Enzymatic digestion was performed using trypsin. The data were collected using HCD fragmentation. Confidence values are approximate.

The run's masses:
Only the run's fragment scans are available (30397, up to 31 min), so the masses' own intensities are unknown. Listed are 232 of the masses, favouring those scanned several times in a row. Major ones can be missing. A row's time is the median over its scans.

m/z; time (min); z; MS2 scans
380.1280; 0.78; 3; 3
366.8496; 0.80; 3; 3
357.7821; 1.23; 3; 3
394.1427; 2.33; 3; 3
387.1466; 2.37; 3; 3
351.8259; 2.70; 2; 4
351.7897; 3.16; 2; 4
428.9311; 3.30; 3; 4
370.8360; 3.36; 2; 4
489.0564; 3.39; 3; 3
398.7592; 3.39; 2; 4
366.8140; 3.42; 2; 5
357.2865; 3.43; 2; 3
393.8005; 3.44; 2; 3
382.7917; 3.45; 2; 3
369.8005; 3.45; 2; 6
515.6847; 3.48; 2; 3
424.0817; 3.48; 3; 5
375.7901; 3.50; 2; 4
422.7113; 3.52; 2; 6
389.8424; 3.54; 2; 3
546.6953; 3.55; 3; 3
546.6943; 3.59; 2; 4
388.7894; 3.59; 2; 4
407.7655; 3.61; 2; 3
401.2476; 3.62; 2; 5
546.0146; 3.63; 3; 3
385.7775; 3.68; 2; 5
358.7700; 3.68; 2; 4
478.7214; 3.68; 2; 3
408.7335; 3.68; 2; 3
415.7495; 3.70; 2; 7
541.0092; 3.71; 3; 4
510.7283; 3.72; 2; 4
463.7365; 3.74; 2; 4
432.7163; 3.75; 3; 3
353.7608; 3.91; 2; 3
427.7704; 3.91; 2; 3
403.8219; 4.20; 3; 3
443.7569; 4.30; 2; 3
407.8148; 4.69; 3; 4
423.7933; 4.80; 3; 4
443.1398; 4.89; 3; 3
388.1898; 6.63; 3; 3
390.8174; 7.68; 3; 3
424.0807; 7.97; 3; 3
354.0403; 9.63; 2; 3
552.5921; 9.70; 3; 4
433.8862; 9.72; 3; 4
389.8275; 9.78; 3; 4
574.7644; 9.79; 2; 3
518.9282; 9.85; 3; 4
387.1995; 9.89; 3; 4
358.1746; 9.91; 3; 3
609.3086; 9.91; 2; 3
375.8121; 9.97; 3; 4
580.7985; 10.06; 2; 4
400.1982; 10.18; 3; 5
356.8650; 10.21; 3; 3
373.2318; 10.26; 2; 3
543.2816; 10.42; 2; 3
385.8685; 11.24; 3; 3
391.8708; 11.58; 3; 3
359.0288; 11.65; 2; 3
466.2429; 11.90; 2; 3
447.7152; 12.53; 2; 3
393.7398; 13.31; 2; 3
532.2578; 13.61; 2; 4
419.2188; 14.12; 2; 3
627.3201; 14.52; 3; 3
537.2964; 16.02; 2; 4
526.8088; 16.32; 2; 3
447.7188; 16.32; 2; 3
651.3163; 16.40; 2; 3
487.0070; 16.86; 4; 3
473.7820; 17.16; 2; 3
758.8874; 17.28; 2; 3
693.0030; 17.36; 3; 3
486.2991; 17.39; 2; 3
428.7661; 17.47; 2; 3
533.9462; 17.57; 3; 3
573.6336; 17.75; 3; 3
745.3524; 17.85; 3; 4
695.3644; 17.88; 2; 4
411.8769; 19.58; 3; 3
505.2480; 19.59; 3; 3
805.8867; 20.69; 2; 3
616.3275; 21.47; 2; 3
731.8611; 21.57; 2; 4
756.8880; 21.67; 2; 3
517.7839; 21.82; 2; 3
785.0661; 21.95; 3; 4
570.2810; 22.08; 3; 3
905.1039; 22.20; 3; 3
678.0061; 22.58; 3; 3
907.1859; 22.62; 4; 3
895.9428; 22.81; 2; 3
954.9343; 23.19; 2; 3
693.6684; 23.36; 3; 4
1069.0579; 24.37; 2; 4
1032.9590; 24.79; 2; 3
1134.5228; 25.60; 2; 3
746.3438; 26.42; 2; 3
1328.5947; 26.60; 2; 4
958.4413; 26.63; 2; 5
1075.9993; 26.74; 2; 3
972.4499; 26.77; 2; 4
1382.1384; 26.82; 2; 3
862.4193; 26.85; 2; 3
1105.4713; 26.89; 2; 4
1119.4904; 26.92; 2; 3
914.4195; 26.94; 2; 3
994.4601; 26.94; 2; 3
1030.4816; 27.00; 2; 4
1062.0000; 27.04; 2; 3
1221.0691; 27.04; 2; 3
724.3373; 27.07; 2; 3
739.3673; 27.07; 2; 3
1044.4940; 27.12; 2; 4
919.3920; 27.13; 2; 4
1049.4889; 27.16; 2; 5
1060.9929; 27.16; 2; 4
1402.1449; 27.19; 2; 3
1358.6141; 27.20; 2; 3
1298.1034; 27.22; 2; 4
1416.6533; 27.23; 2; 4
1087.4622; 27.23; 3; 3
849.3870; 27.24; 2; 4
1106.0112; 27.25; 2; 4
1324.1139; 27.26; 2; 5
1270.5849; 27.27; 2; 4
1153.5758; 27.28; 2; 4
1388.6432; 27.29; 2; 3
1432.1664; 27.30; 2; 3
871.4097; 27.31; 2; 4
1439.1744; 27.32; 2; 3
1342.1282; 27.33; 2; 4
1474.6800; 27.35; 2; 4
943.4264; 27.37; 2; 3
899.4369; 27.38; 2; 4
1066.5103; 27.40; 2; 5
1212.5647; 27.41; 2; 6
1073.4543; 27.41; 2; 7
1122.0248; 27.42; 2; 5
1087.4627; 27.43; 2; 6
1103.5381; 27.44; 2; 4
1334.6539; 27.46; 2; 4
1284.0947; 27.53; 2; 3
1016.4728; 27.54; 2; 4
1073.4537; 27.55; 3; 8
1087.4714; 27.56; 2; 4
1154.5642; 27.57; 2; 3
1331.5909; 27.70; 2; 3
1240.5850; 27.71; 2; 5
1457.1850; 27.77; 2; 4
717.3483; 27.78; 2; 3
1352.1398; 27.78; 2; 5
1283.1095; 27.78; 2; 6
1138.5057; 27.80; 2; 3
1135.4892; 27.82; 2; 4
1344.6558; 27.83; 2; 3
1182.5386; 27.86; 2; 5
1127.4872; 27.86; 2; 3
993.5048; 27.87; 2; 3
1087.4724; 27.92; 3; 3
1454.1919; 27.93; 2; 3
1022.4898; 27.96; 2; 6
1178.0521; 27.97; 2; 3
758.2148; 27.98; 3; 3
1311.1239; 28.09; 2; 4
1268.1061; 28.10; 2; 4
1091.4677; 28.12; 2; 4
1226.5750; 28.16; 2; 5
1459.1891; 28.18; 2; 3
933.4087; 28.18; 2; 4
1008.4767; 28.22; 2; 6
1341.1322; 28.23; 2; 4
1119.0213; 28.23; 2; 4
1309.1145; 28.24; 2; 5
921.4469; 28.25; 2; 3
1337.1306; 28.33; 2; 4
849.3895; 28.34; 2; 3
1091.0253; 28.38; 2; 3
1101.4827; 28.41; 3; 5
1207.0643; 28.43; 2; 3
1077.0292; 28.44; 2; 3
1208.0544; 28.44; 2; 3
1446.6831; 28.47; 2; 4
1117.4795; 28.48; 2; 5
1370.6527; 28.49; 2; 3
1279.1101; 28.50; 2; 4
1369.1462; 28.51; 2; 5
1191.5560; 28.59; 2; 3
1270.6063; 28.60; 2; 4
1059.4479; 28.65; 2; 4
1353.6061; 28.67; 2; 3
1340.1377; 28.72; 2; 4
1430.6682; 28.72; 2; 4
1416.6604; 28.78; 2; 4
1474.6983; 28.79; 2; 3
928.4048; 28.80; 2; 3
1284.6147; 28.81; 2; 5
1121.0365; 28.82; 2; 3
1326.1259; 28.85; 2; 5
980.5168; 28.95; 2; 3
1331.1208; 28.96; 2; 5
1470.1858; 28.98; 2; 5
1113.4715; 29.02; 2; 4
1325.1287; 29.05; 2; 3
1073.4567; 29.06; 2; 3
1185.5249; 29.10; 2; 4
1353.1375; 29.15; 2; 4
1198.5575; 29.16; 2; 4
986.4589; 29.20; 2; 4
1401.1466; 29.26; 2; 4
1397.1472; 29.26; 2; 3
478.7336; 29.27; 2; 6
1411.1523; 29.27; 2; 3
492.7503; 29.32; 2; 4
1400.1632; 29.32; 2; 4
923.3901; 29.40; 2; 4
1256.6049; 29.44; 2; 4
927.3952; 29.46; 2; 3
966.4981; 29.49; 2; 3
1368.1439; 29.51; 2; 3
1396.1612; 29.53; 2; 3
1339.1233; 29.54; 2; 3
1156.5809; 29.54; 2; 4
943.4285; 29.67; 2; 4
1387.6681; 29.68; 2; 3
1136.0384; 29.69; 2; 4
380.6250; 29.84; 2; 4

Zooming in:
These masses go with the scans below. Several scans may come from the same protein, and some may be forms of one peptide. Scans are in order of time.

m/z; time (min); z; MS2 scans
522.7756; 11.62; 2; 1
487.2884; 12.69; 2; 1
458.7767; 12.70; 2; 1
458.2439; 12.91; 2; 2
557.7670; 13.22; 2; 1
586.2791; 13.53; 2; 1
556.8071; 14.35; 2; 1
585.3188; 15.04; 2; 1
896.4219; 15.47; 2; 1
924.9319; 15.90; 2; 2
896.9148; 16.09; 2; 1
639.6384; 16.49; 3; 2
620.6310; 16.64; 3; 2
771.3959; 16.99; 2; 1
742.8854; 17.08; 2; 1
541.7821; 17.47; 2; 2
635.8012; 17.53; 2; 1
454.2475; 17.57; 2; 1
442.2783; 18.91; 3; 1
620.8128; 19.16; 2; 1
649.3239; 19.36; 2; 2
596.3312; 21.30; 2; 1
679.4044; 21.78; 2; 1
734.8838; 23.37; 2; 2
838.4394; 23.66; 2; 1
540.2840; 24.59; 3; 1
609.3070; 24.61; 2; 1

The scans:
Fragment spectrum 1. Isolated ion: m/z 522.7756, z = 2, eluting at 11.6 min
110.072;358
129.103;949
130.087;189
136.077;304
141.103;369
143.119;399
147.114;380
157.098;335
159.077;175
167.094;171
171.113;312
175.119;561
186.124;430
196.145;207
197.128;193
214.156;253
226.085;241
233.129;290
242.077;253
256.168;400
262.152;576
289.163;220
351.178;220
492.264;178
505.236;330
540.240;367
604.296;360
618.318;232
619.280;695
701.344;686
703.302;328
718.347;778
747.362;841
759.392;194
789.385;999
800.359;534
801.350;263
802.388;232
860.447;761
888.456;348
Peak identities: y(1) = 175.119 | y(2) = 289.163 | y(4) = 505.236 | y(5) = 619.280 | y(6) = 718.347 | y(7) = 789.385 | y(8) = 888.456 | b(2) = 157.098 | b(3) = 256.168 | a(2) = 129.103
Potential peptides:
* GVVAVNSENR, 99%

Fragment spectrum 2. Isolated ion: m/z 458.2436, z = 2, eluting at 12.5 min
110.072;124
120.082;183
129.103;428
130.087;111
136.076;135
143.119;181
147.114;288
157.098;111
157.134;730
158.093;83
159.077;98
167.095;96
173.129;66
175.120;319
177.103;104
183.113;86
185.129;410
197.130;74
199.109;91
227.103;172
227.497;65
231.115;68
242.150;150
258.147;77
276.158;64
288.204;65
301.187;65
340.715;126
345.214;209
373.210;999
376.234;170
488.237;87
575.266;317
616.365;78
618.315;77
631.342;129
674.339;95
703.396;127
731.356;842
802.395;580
Peak identities: y(1) = 147.114 | y(2) = 276.158 | y(3) = 373.210 | y(4) = 488.237 | y(5) = 575.266 | y(6) = 674.339 | y(7) = 731.356 | y(8) = 802.395 | b(2) = 185.129 | b(3) = 242.150 | y(1)-H2O = 129.103 | y(1)-NH3 = 130.087 | y(2)-H2O = 258.147 | a(2) = 157.134 | internal GV = 157.098 | internal PE-CO = 199.109 | internal PE = 227.103
Potential peptides:
* LAGVSDPEK, 99%

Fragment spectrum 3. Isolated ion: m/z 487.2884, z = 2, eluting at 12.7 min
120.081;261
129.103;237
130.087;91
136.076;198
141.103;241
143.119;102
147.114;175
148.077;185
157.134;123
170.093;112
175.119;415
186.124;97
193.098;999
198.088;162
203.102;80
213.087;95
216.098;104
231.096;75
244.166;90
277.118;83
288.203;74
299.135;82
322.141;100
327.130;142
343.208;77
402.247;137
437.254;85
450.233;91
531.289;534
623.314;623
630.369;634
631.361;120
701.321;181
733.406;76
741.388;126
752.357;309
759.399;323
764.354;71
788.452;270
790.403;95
Peak identities: none
Potential peptides: no peptide assigned

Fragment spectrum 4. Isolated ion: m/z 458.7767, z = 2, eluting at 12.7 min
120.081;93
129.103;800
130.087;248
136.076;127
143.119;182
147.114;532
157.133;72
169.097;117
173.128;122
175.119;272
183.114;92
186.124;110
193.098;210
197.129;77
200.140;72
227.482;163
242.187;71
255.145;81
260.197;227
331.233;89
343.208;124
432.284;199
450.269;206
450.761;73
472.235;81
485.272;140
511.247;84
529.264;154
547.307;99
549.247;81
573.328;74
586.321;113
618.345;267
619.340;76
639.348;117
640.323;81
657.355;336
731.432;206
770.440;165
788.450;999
Peak identities: y(1) = 147.114 | y(2) = 260.197 | y(3) = 331.233 | y(4) = 432.284 | y(5) = 547.307 | y(6) = 618.345 | y(7) = 731.432 | y(8) = 788.450 | b(2) = 186.124 | b(5) = 485.272 | b(6) = 586.321 | b(7) = 657.355 | b(8) = 770.440 | y(1)-H2O = 129.103 | y(1)-NH3 = 130.087 | y(2)-H2O = 242.187 | b(2)-NH3 = 169.097 | b(7)-H2O = 639.348 | b(7)-NH3 = 640.323 | parent-NH3²⁺ = 450.269
Potential peptides:
* KGLADTALK, 99%

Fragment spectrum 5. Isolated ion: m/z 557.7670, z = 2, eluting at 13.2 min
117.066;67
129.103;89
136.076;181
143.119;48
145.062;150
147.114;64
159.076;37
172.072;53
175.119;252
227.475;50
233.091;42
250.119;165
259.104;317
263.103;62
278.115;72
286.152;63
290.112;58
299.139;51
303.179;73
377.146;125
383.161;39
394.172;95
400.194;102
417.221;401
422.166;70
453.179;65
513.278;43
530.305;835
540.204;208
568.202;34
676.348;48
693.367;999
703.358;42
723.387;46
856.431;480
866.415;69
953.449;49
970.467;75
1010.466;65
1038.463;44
Peak identities: y(1) = 175.119 | y(2) = 303.179 | y(3) = 417.221 | y(4) = 530.305 | y(5) = 693.367 | y(6) = 856.431 | y(7) = 970.467 | b(2) = 145.062 | b(3) = 259.104 | b(4) = 422.166 | y(2)-NH3 = 286.152 | y(3)-NH3 = 400.194 | y(4)-NH3 = 513.278 | y(5)-NH3 = 676.348 | y(7)-NH3 = 953.449 | y(8)-NH3 = 1010.466 | b(5)-NH3 = 568.202 | a(2) = 117.066 | a(4) = 394.172 | internal GN = 172.072 | internal NY-CO = 250.119 | internal NY = 278.115 | imm. Y = 136.076
Potential peptides:
* SGNYYINQR, 99%

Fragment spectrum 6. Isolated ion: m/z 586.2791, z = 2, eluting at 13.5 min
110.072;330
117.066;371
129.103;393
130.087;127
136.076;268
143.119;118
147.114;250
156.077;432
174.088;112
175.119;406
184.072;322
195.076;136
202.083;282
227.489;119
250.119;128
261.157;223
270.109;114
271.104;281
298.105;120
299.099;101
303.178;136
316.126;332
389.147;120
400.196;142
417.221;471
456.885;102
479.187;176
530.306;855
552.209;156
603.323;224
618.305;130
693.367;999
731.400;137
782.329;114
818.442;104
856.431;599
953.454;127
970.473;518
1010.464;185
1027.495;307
Compared with scan 5, this peptide measures about 57.02 Da heavier. Recurring here: scan 5's y(1), y(2), y(3), y(4), y(5), y(6) and y(7). Moved by the same mass: that scan's b(2) to 202.083, b(3) to 316.126, b(4) to 479.187.
Peak identities: y(1) = 175.119 | y(2) = 303.178 | y(3) = 417.221 | y(4) = 530.306 | y(5) = 693.367 | y(6) = 856.431 | y(7) = 970.473 | y(8) = 1027.495 | b(2) = 202.083 | b(3) = 316.126 | b(4) = 479.187 | y(3)-NH3 = 400.196 | y(7)-NH3 = 953.454 | y(8)-NH3 = 1010.464 | b(2)-H2O = 184.072 | b(3)-NH3 = 299.099 | a(1) = 117.066 | a(2) = 174.088 | imm. Y = 136.076
Potential peptides:
* [Carbamidomethyl]-SGNYYINQR, 90%

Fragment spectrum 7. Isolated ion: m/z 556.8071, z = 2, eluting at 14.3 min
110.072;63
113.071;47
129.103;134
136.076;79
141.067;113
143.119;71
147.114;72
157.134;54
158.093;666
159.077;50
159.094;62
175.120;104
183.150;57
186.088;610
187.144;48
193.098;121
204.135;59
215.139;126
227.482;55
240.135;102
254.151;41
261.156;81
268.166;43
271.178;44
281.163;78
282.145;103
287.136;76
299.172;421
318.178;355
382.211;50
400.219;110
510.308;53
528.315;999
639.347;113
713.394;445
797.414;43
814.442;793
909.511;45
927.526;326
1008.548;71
Peak identities: y(1) = 147.114 | y(2) = 204.135 | y(3) = 261.156 | y(4) = 318.178 | y(6) = 528.315 | y(8) = 713.394 | y(9) = 814.442 | y(10) = 927.526 | b(2) = 186.088 | b(3) = 299.172 | b(4) = 400.219 | y(1)-H2O = 129.103 | y(7)-NH3 = 639.347 | y(9)-NH3 = 797.414 | y(10)-H2O = 909.511 | b(3)-H2O = 281.163 | b(3)-NH3 = 282.145 | b(4)-H2O = 382.211 | a(2) = 158.093 | a(3) = 271.178 | internal TG-H2O = 141.067 | internal TG = 159.077 | internal LT-CO = 187.144 | internal LT = 215.139 | internal PIG = 268.166 | internal TGQ = 287.136
Potential peptides:
* NALTGQPIGGGK, 99%

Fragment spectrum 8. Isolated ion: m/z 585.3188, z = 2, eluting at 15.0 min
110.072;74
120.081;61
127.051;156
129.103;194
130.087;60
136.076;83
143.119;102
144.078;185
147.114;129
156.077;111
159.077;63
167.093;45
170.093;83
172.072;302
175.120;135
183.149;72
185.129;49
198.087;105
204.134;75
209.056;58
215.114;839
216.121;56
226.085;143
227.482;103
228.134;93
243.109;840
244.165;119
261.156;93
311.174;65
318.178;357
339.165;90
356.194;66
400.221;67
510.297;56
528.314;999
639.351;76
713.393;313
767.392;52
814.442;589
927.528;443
Compared with scan 7, this peptide measures about 57.02 Da heavier. Shared peaks include scan 7's y(1), y(2), y(3), y(4), y(6), y(8), y(9) and y(10). Moved by the same mass: scan 7's b(2) to 243.109, b(3) to 356.194.
Peak identities: y(1) = 147.114 | y(2) = 204.134 | y(3) = 261.156 | y(4) = 318.178 | y(6) = 528.314 | y(8) = 713.393 | y(9) = 814.442 | y(10) = 927.528 | b(1) = 172.072 | b(2) = 243.109 | b(3) = 356.194 | y(1)-H2O = 129.103 | y(1)-NH3 = 130.087 | y(7)-NH3 = 639.351 | b(2)-NH3 = 226.085 | b(3)-NH3 = 339.165 | a(1) = 144.078 | a(2) = 215.114 | internal TG = 159.077 | internal AL = 185.129 | internal IGG = 228.134 | internal LTGQ = 400.221
Potential peptides:
* [Carbamidomethyl]-NALTGQPIGGGK, 85%

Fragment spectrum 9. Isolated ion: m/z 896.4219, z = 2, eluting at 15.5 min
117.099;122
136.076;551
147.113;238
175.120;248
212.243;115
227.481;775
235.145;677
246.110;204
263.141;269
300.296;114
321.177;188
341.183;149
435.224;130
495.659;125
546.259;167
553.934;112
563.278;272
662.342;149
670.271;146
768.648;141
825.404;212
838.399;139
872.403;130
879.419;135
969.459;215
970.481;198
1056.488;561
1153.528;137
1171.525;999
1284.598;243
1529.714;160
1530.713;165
Peak identities: y(1) = 147.113 | y(3) = 321.177 | y(4) = 435.224 | y(5) = 563.278 | y(6) = 662.342 | y(7) = 825.404 | y(9) = 969.459 | y(10) = 1056.488 | y(11) = 1171.525 | y(12) = 1284.598 | y(15) = 1529.714 | b(2) = 263.141 | y(5)-NH3 = 546.259 | y(11)-H2O = 1153.528 | a(2) = 235.145 | internal SGT = 246.110 | imm. Y = 136.076 | y(15) isotope = 1530.713
Potential peptides:
* VYSGTLDSGSYVQNSSK, 99%

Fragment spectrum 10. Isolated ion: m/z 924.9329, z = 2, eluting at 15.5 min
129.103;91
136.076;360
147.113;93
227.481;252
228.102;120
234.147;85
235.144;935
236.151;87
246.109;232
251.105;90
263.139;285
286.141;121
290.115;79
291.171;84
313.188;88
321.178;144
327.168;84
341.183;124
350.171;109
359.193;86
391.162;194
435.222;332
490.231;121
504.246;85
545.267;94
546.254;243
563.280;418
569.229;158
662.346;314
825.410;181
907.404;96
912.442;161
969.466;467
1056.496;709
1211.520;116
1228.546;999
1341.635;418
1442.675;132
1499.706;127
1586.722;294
Against scan 9, the neutral mass is about 57.02 Da heavier. Recurring here: that scan's y(1), y(3), y(4), y(5), y(6), y(7), y(9) and y(10). Moved by the same mass: scan 9's y(11) to 1228.546, y(12) to 1341.635, y(15) to 1586.722.
Peak identities: y(1) = 147.113 | y(2) = 234.147 | y(3) = 321.178 | y(4) = 435.222 | y(5) = 563.280 | y(6) = 662.346 | y(7) = 825.410 | y(8) = 912.442 | y(9) = 969.466 | y(10) = 1056.496 | y(11) = 1228.546 | y(12) = 1341.635 | y(13) = 1442.675 | y(14) = 1499.706 | y(15) = 1586.722 | b(2) = 263.139 | b(3) = 350.171 | y(1)-H2O = 129.103 | y(5)-H2O = 545.267 | y(5)-NH3 = 546.254 | y(11)-NH3 = 1211.520 | b(5)-H2O = 490.231 | a(2) = 235.144 | internal SGT = 246.109 | internal YS = 251.105 | internal LD[Carbamidomethyl] = 286.141 | internal SGTL = 359.193 | imm. Y = 136.076
Potential peptides:
* VYSGTLD[Carbamidomethyl]SGSYVQNSSK, 90%

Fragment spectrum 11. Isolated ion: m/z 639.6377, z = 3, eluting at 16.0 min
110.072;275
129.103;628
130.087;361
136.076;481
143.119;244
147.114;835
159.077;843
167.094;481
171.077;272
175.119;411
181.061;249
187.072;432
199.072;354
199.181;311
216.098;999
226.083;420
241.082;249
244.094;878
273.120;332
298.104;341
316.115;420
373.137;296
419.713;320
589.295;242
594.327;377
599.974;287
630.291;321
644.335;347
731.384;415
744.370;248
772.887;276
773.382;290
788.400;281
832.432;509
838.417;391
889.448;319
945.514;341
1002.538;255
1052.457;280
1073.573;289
Peak identities: y(1) = 147.114 | y(5) = 594.327 | y(6) = 731.384 | y(7) = 832.432 | y(8) = 945.514 | y(9) = 1073.573 | y(12)²⁺ = 744.370 | y(13)²⁺ = 772.887 | b(2) = 244.094 | b(3) = 373.137 | y(1)-H2O = 129.103 | y(1)-NH3 = 130.087 | b(2)-H2O = 226.083 | a(2) = 216.098 | internal EG-CO = 159.077 | internal EG = 187.072 | internal E[Carbamidomethyl]E-H2O = 298.104 | internal E[Carbamidomethyl]E = 316.115 | imm. H = 110.072 | imm. Y = 136.076 | y(13)²⁺ isotope = 773.382
Potential peptides:
* NEEGE[Carbamidomethyl]EVQLTHGNYIK, 35%
* NEEGEE[Carbamidomethyl]VQLTHGNYIK, 35%
The site of the modification is ambiguous.

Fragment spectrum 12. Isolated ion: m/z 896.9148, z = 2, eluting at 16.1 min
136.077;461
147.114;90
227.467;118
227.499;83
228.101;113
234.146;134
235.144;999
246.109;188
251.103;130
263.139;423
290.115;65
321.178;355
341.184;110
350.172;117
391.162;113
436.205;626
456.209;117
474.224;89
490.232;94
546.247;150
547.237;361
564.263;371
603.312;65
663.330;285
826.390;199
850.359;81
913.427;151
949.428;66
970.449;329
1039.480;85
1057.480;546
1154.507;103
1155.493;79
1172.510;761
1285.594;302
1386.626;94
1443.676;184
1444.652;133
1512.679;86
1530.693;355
Relative to scan 9, this peptide measures about 0.99 Da heavier. Recurring here: scan 9's b(2), y(1) and y(3). Moved by the same mass: scan 9's y(4) to 436.205, y(5) to 564.263, y(6) to 663.330, y(7) to 826.390, y(9) to 970.449.
Peak identities: y(1) = 147.114 | y(2) = 234.146 | y(3) = 321.178 | y(4) = 436.205 | y(5) = 564.263 | y(6) = 663.330 | y(7) = 826.390 | y(8) = 913.427 | y(9) = 970.449 | y(10) = 1057.480 | y(11) = 1172.510 | y(12) = 1285.594 | y(15) = 1530.693 | b(2) = 263.139 | b(3) = 350.172 | y(5)-H2O = 546.247 | y(5)-NH3 = 547.237 | y(10)-H2O = 1039.480 | y(11)-H2O = 1154.507 | y(15)-H2O = 1512.679 | b(5)-H2O = 490.232 | b(6)-H2O = 603.312 | b(10)-H2O = 949.428 | a(2) = 235.144 | internal SGT-H2O = 228.101 | internal SGT = 246.109 | internal YS = 251.103 | imm. Y = 136.077
Potential peptides:
* VYSGTLDSGSYVQN[Deamidated]SSK, 99%

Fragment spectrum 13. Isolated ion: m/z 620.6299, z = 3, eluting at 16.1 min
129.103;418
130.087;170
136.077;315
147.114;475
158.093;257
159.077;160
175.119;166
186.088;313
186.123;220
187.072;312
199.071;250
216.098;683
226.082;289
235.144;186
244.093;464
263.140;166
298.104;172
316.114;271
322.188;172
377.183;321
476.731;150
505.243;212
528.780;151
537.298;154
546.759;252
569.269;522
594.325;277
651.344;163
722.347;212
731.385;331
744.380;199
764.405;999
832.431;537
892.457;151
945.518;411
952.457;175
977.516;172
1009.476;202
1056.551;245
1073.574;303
Peak identities: y(1) = 147.114 | y(4) = 537.298 | y(5) = 594.325 | y(6) = 731.385 | y(7) = 832.431 | y(8) = 945.518 | y(9) = 1073.574 | y(11)²⁺ = 651.344 | y(13)²⁺ = 744.380 | b(2) = 244.093 | y(1)-H2O = 129.103 | y(1)-NH3 = 130.087 | y(9)-NH3 = 1056.551 | y(9)-NH3²⁺ = 528.780 | b(2)-H2O = 226.082 | a(2) = 216.098 | internal EG-CO = 159.077 | internal EG = 187.072 | internal EEG-H2O = 298.104 | internal EEG = 316.114 | imm. Y = 136.077
Potential peptides:
* NEEGEEVQLTHGNYIK, 99%

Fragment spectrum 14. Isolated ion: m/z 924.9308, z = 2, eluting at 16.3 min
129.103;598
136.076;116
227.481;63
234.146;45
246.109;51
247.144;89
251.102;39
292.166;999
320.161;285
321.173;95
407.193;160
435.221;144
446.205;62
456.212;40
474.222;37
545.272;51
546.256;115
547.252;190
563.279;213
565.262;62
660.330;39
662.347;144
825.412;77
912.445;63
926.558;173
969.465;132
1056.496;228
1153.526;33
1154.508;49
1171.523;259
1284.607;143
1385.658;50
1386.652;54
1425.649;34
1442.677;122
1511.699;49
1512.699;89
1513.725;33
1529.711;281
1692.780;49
Same precursor as scan 10. A modification may sit on another residue here, which would move the fragments between the two sites. The peaks in common include that scan's y(2), y(4), y(5), y(6), y(7), y(8), y(9) and y(10).
Peak identities: y(2) = 234.146 | y(4) = 435.221 | y(5) = 563.279 | y(6) = 662.347 | y(7) = 825.412 | y(8) = 912.445 | y(9) = 969.465 | y(10) = 1056.496 | y(11) = 1171.523 | y(12) = 1284.607 | y(13) = 1385.658 | y(14) = 1442.677 | y(15) = 1529.711 | y(16) = 1692.780 | b(2) = 320.161 | b(3) = 407.193 | b(5) = 565.262 | y(5)-H2O = 545.272 | y(5)-NH3 = 546.256 | y(11)-NH3 = 1154.508 | y(14)-NH3 = 1425.649 | y(15)-H2O = 1511.699 | b(4)-H2O = 446.205 | b(5)-H2O = 547.252 | b(6)-H2O = 660.330 | a(1) = 129.103 | a(2) = 292.166 | internal SGT = 246.109 | internal YS = 251.102 | imm. Y = 136.076 | y(13) isotope = 1386.652 | y(15)-H2O isotope = 1512.699
Potential peptides:
* [Carbamidomethyl]-VYSGTLDSGSYVQNSSK, 70%

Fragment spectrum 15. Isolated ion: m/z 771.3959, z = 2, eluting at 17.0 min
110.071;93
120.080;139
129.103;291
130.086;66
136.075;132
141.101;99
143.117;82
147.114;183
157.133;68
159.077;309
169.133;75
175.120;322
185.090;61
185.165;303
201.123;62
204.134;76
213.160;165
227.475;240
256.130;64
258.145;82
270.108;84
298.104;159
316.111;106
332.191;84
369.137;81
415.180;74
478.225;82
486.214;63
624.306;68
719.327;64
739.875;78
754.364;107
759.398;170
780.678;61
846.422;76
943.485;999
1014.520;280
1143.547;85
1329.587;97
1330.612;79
Peak identities: y(1) = 175.120 | y(4) = 478.225 | y(7) = 759.398 | y(8) = 846.422 | y(9) = 943.485 | y(10) = 1014.520 | y(11) = 1143.547 | b(2) = 213.160 | a(2) = 185.165 | internal PS = 185.090 | internal LS = 201.123 | internal APS = 256.130 | internal E[Carbamidomethyl]E-H2O = 298.104 | internal E[Carbamidomethyl]E = 316.111 | internal VE[Carbamidomethyl]E = 415.180
Potential peptides:
* LVE[Carbamidomethyl]EAPSPALSSER, 65%
* LVEE[Carbamidomethyl]APSPALSSER, 5%
The site of the modification is ambiguous.

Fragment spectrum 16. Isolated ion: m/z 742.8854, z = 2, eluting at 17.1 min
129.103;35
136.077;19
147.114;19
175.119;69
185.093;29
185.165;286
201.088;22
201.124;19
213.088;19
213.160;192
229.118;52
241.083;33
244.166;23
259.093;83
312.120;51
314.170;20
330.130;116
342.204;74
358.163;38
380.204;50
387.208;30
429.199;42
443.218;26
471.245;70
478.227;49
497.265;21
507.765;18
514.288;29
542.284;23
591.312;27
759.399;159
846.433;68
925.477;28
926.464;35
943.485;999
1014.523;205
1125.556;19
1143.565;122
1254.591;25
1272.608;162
Peak identities: y(1) = 175.119 | y(4) = 478.227 | y(5) = 591.312 | y(7) = 759.399 | y(7)²⁺ = 380.204 | y(8) = 846.433 | y(9) = 943.485 | y(10) = 1014.523 | y(10)²⁺ = 507.765 | y(11) = 1143.565 | y(12) = 1272.608 | b(2) = 213.160 | b(3) = 342.204 | b(4) = 471.245 | b(5) = 542.284 | y(9)-H2O = 925.477 | y(9)-NH3 = 926.464 | y(11)-H2O = 1125.556 | y(12)-H2O = 1254.591 | a(2) = 185.165 | a(5) = 514.288 | internal PS = 185.093 | internal EA = 201.088 | internal LS = 201.124 | internal VE = 229.118 | internal EE-H2O = 241.083 | internal EE = 259.093 | internal EEA-H2O = 312.120 | internal EEA = 330.130 | internal VEE = 358.163 | internal VEEA = 429.199
Potential peptides:
* LVEEAPSPALSSER, 99%

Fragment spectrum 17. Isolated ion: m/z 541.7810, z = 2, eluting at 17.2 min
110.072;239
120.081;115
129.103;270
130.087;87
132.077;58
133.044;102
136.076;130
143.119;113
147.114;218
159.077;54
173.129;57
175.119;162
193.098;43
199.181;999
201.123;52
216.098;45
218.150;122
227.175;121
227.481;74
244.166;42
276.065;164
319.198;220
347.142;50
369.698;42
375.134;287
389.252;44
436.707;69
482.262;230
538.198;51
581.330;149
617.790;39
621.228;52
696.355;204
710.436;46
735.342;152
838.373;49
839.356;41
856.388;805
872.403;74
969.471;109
Peak identities: y(1) = 147.114 | y(2) = 218.150 | y(3) = 319.198 | y(4) = 482.262 | y(5) = 581.330 | y(6) = 696.355 | y(7) = 856.388 | y(8) = 969.471 | b(2) = 227.175 | y(1)-H2O = 129.103 | y(1)-NH3 = 130.087 | y(2)-NH3 = 201.123 | y(7)-H2O = 838.373 | y(7)-NH3 = 839.356 | a(2) = 199.181 | internal C[Carbamidomethyl]D = 276.065 | internal C[Carbamidomethyl]DV = 375.134 | internal C[Carbamidomethyl]DVY = 538.198 | imm. C(cam) = 133.044 | imm. Y = 136.076
Potential peptides:
* LIC[Carbamidomethyl]DVYTAK, 99%

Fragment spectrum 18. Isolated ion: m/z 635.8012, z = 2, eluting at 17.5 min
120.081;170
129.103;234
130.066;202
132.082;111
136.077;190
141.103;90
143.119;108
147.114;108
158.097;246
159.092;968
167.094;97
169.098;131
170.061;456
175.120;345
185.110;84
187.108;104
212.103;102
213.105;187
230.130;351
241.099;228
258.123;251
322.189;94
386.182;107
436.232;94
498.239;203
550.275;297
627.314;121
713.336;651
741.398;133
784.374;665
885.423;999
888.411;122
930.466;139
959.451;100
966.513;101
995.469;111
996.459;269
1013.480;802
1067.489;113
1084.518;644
Peak identities: y(1) = 175.120 | y(2) = 322.189 | y(3) = 436.232 | y(4) = 550.275 | y(5) = 713.336 | y(6) = 784.374 | y(7) = 885.423 | y(8) = 1013.480 | y(9) = 1084.518 | b(2) = 258.123 | b(3) = 386.182 | y(8)-H2O = 995.469 | y(8)-NH3 = 996.459 | y(8)-H2O²⁺ = 498.239 | y(9)-NH3 = 1067.489 | a(2) = 230.130 | imm. F = 120.081 | imm. Y = 136.077 | imm. W = 159.092
Potential peptides:
* WAQTAYNNFR, 99%

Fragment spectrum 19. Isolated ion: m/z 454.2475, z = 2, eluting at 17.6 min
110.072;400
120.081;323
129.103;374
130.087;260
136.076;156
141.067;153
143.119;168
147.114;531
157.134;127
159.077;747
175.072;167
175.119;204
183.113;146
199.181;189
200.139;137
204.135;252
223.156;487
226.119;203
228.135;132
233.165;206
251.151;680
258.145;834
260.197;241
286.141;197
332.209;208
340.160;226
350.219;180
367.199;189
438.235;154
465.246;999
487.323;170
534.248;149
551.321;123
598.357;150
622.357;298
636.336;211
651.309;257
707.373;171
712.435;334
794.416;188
Peak identities: y(1) = 147.114 | y(2) = 204.135 | y(3) = 367.199 | y(4) = 438.235 | y(5) = 551.321 | y(6) = 622.357 | b(2) = 286.141 | y(1)-H2O = 129.103 | y(1)-NH3 = 130.087 | a(2) = 258.145 | imm. Y = 136.076
Potential peptides:
* D[Carbamidomethyl]LALAYGK, 50%
* [Carbamidomethyl]-DLALAYGK, 25%
The site of the modification is ambiguous.

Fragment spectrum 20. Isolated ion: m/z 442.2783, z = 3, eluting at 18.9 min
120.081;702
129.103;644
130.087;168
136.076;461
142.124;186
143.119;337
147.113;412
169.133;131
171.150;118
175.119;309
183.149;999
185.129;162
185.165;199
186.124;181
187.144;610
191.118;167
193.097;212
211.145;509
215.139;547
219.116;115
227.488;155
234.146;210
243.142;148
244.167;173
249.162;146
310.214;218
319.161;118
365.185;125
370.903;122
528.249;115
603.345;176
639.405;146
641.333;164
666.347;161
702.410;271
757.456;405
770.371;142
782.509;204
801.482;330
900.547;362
Peak identities: y(1) = 147.113 | y(5) = 603.345 | y(6) = 702.410 | y(7) = 801.482 | y(8) = 900.547 | y(10)³⁺ = 370.903 | b(2) = 215.139 | y(1)-H2O = 129.103 | y(1)-NH3 = 130.087 | a(2) = 187.144 | internal PIV = 310.214
Potential peptides:
* LTPIVVVNKVDK, 99%

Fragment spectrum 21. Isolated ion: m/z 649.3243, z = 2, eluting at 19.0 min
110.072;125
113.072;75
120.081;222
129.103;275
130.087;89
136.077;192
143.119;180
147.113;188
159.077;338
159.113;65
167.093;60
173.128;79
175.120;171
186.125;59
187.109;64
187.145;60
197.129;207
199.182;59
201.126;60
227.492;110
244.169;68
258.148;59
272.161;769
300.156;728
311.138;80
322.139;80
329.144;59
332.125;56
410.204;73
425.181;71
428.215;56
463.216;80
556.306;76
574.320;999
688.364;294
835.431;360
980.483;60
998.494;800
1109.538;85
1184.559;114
Peak identities: y(1) = 147.113 | y(6) = 574.320 | y(7) = 688.364 | y(8) = 835.431 | y(9) = 998.494 | y(10) = 1184.559 | b(2) = 300.156 | b(3) = 463.216 | y(1)-H2O = 129.103 | y(1)-NH3 = 130.087 | y(6)-H2O = 556.306 | y(9)-H2O = 980.483 | a(2) = 272.161 | internal SV-CO = 159.113 | internal SV = 187.109 | internal YF = 311.138 | internal PGSS = 329.144 | internal YFN = 425.181 | internal PGSSV = 428.215 | imm. F = 120.081 | imm. Y = 136.077
Potential peptides:
* LE[Carbamidomethyl]YFNPGSSVK, 80%
* [Carbamidomethyl]-LEYFNPGSSVK, 5%
The site of the modification is ambiguous.

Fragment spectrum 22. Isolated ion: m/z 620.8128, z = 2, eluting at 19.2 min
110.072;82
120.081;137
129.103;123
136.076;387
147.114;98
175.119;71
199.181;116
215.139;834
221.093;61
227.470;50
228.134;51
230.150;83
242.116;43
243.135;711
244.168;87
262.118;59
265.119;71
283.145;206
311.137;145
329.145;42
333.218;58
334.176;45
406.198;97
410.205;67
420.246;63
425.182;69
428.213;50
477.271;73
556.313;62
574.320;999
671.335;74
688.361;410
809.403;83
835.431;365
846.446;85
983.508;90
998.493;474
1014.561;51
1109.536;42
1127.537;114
Peak identities: y(1) = 147.114 | y(3) = 333.218 | y(4) = 420.246 | y(5) = 477.271 | y(6) = 574.320 | y(7) = 688.361 | y(8) = 835.431 | y(9) = 998.493 | y(10) = 1127.537 | b(2) = 243.135 | b(3) = 406.198 | y(1)-H2O = 129.103 | y(6)-H2O = 556.313 | y(7)-NH3 = 671.335 | y(10)-H2O = 1109.536 | a(2) = 215.139 | internal FN = 262.118 | internal YF-CO = 283.145 | internal YF = 311.137 | internal PGSS = 329.145 | internal YFN = 425.182 | internal PGSSV = 428.213 | imm. F = 120.081 | imm. Y = 136.076
Potential peptides:
* LEYFNPGSSVK, 99%

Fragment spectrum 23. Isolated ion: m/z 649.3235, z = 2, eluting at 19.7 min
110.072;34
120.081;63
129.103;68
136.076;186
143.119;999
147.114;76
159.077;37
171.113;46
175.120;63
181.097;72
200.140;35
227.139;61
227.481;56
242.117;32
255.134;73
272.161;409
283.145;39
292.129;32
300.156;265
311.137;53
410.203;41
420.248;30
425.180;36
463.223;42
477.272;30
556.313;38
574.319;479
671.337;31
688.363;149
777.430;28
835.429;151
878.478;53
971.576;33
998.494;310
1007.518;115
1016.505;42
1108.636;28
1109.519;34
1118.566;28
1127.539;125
Against scan 22, this peptide measures about 57.02 Da heavier. Shared peaks include scan 22's y(1), y(4), y(5), y(6), y(7), y(8), y(9) and y(10). Moved by the same mass: scan 22's b(2) to 300.156, b(3) to 463.223.
Peak identities: y(1) = 147.114 | y(4) = 420.248 | y(5) = 477.272 | y(6) = 574.319 | y(7) = 688.363 | y(8) = 835.429 | y(9) = 998.494 | y(10) = 1127.539 | b(1) = 171.113 | b(2) = 300.156 | b(3) = 463.223 | y(1)-H2O = 129.103 | y(6)-H2O = 556.313 | y(7)-NH3 = 671.337 | y(10)-H2O = 1109.519 | a(1) = 143.119 | a(2) = 272.161 | internal YF-CO = 283.145 | internal YF = 311.137 | internal YFN = 425.180 | imm. F = 120.081 | imm. Y = 136.076
Potential peptides:
* [Carbamidomethyl]-LEYFNPGSSVK, 85%

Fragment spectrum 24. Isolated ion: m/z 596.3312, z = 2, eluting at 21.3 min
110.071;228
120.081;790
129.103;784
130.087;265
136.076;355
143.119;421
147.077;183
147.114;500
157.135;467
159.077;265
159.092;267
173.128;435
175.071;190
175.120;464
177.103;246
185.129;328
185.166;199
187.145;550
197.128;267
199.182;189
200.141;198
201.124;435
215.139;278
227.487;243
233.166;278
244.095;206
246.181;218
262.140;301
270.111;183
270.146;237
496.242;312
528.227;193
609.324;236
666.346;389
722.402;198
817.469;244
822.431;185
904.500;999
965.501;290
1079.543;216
Peak identities: y(1) = 147.114 | y(2) = 246.181 | y(7) = 817.469 | y(8) = 904.500 | b(2) = 175.071 | y(1)-H2O = 129.103 | y(1)-NH3 = 130.087 | b(3)-H2O = 270.146 | a(2) = 147.077
Potential peptides:
* SSISEDLTIVK, 99%

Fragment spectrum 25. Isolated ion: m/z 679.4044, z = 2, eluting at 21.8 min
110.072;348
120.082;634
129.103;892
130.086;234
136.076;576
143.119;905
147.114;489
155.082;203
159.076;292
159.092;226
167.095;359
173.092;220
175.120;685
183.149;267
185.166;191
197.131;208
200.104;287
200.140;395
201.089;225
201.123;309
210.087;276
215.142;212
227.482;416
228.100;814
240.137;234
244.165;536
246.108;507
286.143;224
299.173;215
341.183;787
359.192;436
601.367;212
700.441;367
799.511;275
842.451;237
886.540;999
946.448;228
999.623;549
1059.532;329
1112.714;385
Peak identities: y(1) = 147.114 | y(2) = 244.165 | y(6) = 601.367 | y(7) = 700.441 | y(8) = 799.511 | y(9) = 886.540 | y(10) = 999.623 | y(11) = 1112.714 | b(2) = 246.108 | b(3) = 359.192 | y(1)-H2O = 129.103 | y(1)-NH3 = 130.086 | b(2)-H2O = 228.100 | b(3)-H2O = 341.183 | internal SA = 159.076 | internal TL-H2O = 197.131 | internal AK = 200.140 | internal LS = 201.123 | internal TL = 215.142
Potential peptides:
* [Carbamidomethyl]-STLLSVVSAAKPK, 65%

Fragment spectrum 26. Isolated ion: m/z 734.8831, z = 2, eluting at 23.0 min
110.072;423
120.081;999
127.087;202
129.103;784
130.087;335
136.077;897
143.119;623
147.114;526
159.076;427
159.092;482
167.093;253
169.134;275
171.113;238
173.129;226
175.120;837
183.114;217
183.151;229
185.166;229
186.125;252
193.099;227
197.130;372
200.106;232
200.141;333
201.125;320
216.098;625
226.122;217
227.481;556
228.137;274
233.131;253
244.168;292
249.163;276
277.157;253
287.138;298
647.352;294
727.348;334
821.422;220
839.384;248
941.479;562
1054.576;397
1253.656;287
Peak identities: y(1) = 175.120 | y(5) = 727.348 | y(7) = 941.479 | y(8) = 1054.576 | y(10) = 1253.656 | b(2) = 216.098 | b(3) = 287.138 | imm. F = 120.081 | imm. Y = 136.077
Potential peptides:
* SQAQITIQNYFR, 99%

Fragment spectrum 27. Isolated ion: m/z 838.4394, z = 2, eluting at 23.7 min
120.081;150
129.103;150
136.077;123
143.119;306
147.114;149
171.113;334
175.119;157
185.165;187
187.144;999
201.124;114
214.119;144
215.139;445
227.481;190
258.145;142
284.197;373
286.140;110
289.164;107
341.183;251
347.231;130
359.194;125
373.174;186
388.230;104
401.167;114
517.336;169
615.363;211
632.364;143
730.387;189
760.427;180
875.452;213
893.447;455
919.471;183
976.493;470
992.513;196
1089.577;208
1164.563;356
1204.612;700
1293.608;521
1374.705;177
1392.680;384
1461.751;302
Peak identities: y(1) = 175.119 | y(2) = 289.164 | y(3) = 388.230 | y(5) = 615.363 | y(6) = 730.387 | y(7) = 893.447 | y(8) = 992.513 | y(9) = 1164.563 | y(10) = 1293.608 | y(11) = 1392.680 | b(2) = 171.113 | b(3) = 284.197 | a(2) = 143.119 | internal VED[Carbamidomethyl] = 401.167 | imm. Y = 136.077
Potential peptides:
* AVIVED[Carbamidomethyl]VYDQVVNR, 90%

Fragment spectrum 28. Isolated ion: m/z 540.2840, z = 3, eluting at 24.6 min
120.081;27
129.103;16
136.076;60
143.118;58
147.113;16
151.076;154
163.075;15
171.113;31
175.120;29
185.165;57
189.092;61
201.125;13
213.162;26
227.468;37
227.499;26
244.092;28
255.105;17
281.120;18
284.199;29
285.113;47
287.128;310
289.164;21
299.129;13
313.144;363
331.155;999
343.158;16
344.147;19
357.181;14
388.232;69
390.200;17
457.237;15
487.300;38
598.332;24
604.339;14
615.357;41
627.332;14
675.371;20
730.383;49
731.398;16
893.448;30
Compared with scan 27, the neutral mass is about 57.03 Da lighter. Shared peaks include that scan's b(2), b(3), y(1), y(2), y(3), y(5), y(6) and y(7).
Peak identities: y(1) = 175.120 | y(2) = 289.164 | y(3) = 388.232 | y(4) = 487.300 | y(5) = 615.357 | y(6) = 730.383 | y(7) = 893.448 | b(2) = 171.113 | b(3) = 284.199 | b(6) = 627.332 | y(5)-NH3 = 598.332 | y(6)-NH3²⁺ = 357.181 | a(2) = 143.118 | imm. Y = 136.076
Potential peptides:
* AVIVEDVYDQVVNR, 99%

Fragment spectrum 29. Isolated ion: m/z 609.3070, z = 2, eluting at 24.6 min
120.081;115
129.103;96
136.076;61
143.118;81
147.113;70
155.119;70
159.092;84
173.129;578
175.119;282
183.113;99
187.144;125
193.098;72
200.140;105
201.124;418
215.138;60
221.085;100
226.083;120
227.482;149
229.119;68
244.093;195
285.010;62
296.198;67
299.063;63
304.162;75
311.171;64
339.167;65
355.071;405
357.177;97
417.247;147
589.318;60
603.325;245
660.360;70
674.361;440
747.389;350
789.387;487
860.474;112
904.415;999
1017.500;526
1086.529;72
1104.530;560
Peak identities: y(1) = 175.119 | y(2) = 304.162 | y(3) = 417.247 | y(4) = 603.325 | y(5) = 674.361 | y(6) = 789.387 | y(7) = 904.415 | y(8) = 1017.500 | y(9) = 1104.530 | b(2) = 201.124 | y(9)-H2O = 1086.529 | b(2)-H2O = 183.113 | b(3)-H2O = 296.198 | a(2) = 173.129 | internal ID = 229.119 | imm. W = 159.092
Potential peptides:
* LSIDDAWLER, 90%

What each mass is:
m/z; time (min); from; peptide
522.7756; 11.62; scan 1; GVVAVNSENR
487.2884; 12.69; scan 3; unknown
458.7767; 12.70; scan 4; KGLADTALK
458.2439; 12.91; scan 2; LAGVSDPEK
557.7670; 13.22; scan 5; SGNYYINQR
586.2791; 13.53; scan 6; [Carbamidomethyl]-SGNYYINQR
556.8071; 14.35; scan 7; NALTGQPIGGGK
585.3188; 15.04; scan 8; [Carbamidomethyl]-NALTGQPIGGGK
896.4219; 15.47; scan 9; VYSGTLDSGSYVQNSSK
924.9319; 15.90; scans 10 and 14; VYSGTLD[Carbamidomethyl]SGSYVQNSSK
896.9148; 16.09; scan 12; VYSGTLDSGSYVQN[Deamidated]SSK
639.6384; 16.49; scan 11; NEEGE[Carbamidomethyl]EVQLTHGNYIK (only a guess)
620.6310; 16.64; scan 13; NEEGEEVQLTHGNYIK
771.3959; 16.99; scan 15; LVE[Carbamidomethyl]EAPSPALSSER (uncertain)
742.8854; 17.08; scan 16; LVEEAPSPALSSER
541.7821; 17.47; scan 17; LIC[Carbamidomethyl]DVYTAK
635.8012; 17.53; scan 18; WAQTAYNNFR
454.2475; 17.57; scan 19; D[Carbamidomethyl]LALAYGK (only a guess)
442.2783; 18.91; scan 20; LTPIVVVNKVDK
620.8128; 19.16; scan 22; LEYFNPGSSVK
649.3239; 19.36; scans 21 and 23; [Carbamidomethyl]-LEYFNPGSSVK
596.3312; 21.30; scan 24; SSISEDLTIVK
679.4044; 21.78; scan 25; [Carbamidomethyl]-STLLSVVSAAKPK (uncertain)
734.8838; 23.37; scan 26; SQAQITIQNYFR
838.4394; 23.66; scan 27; AVIVED[Carbamidomethyl]VYDQVVNR
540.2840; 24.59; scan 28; AVIVEDVYDQVVNR
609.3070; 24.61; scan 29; LSIDDAWLER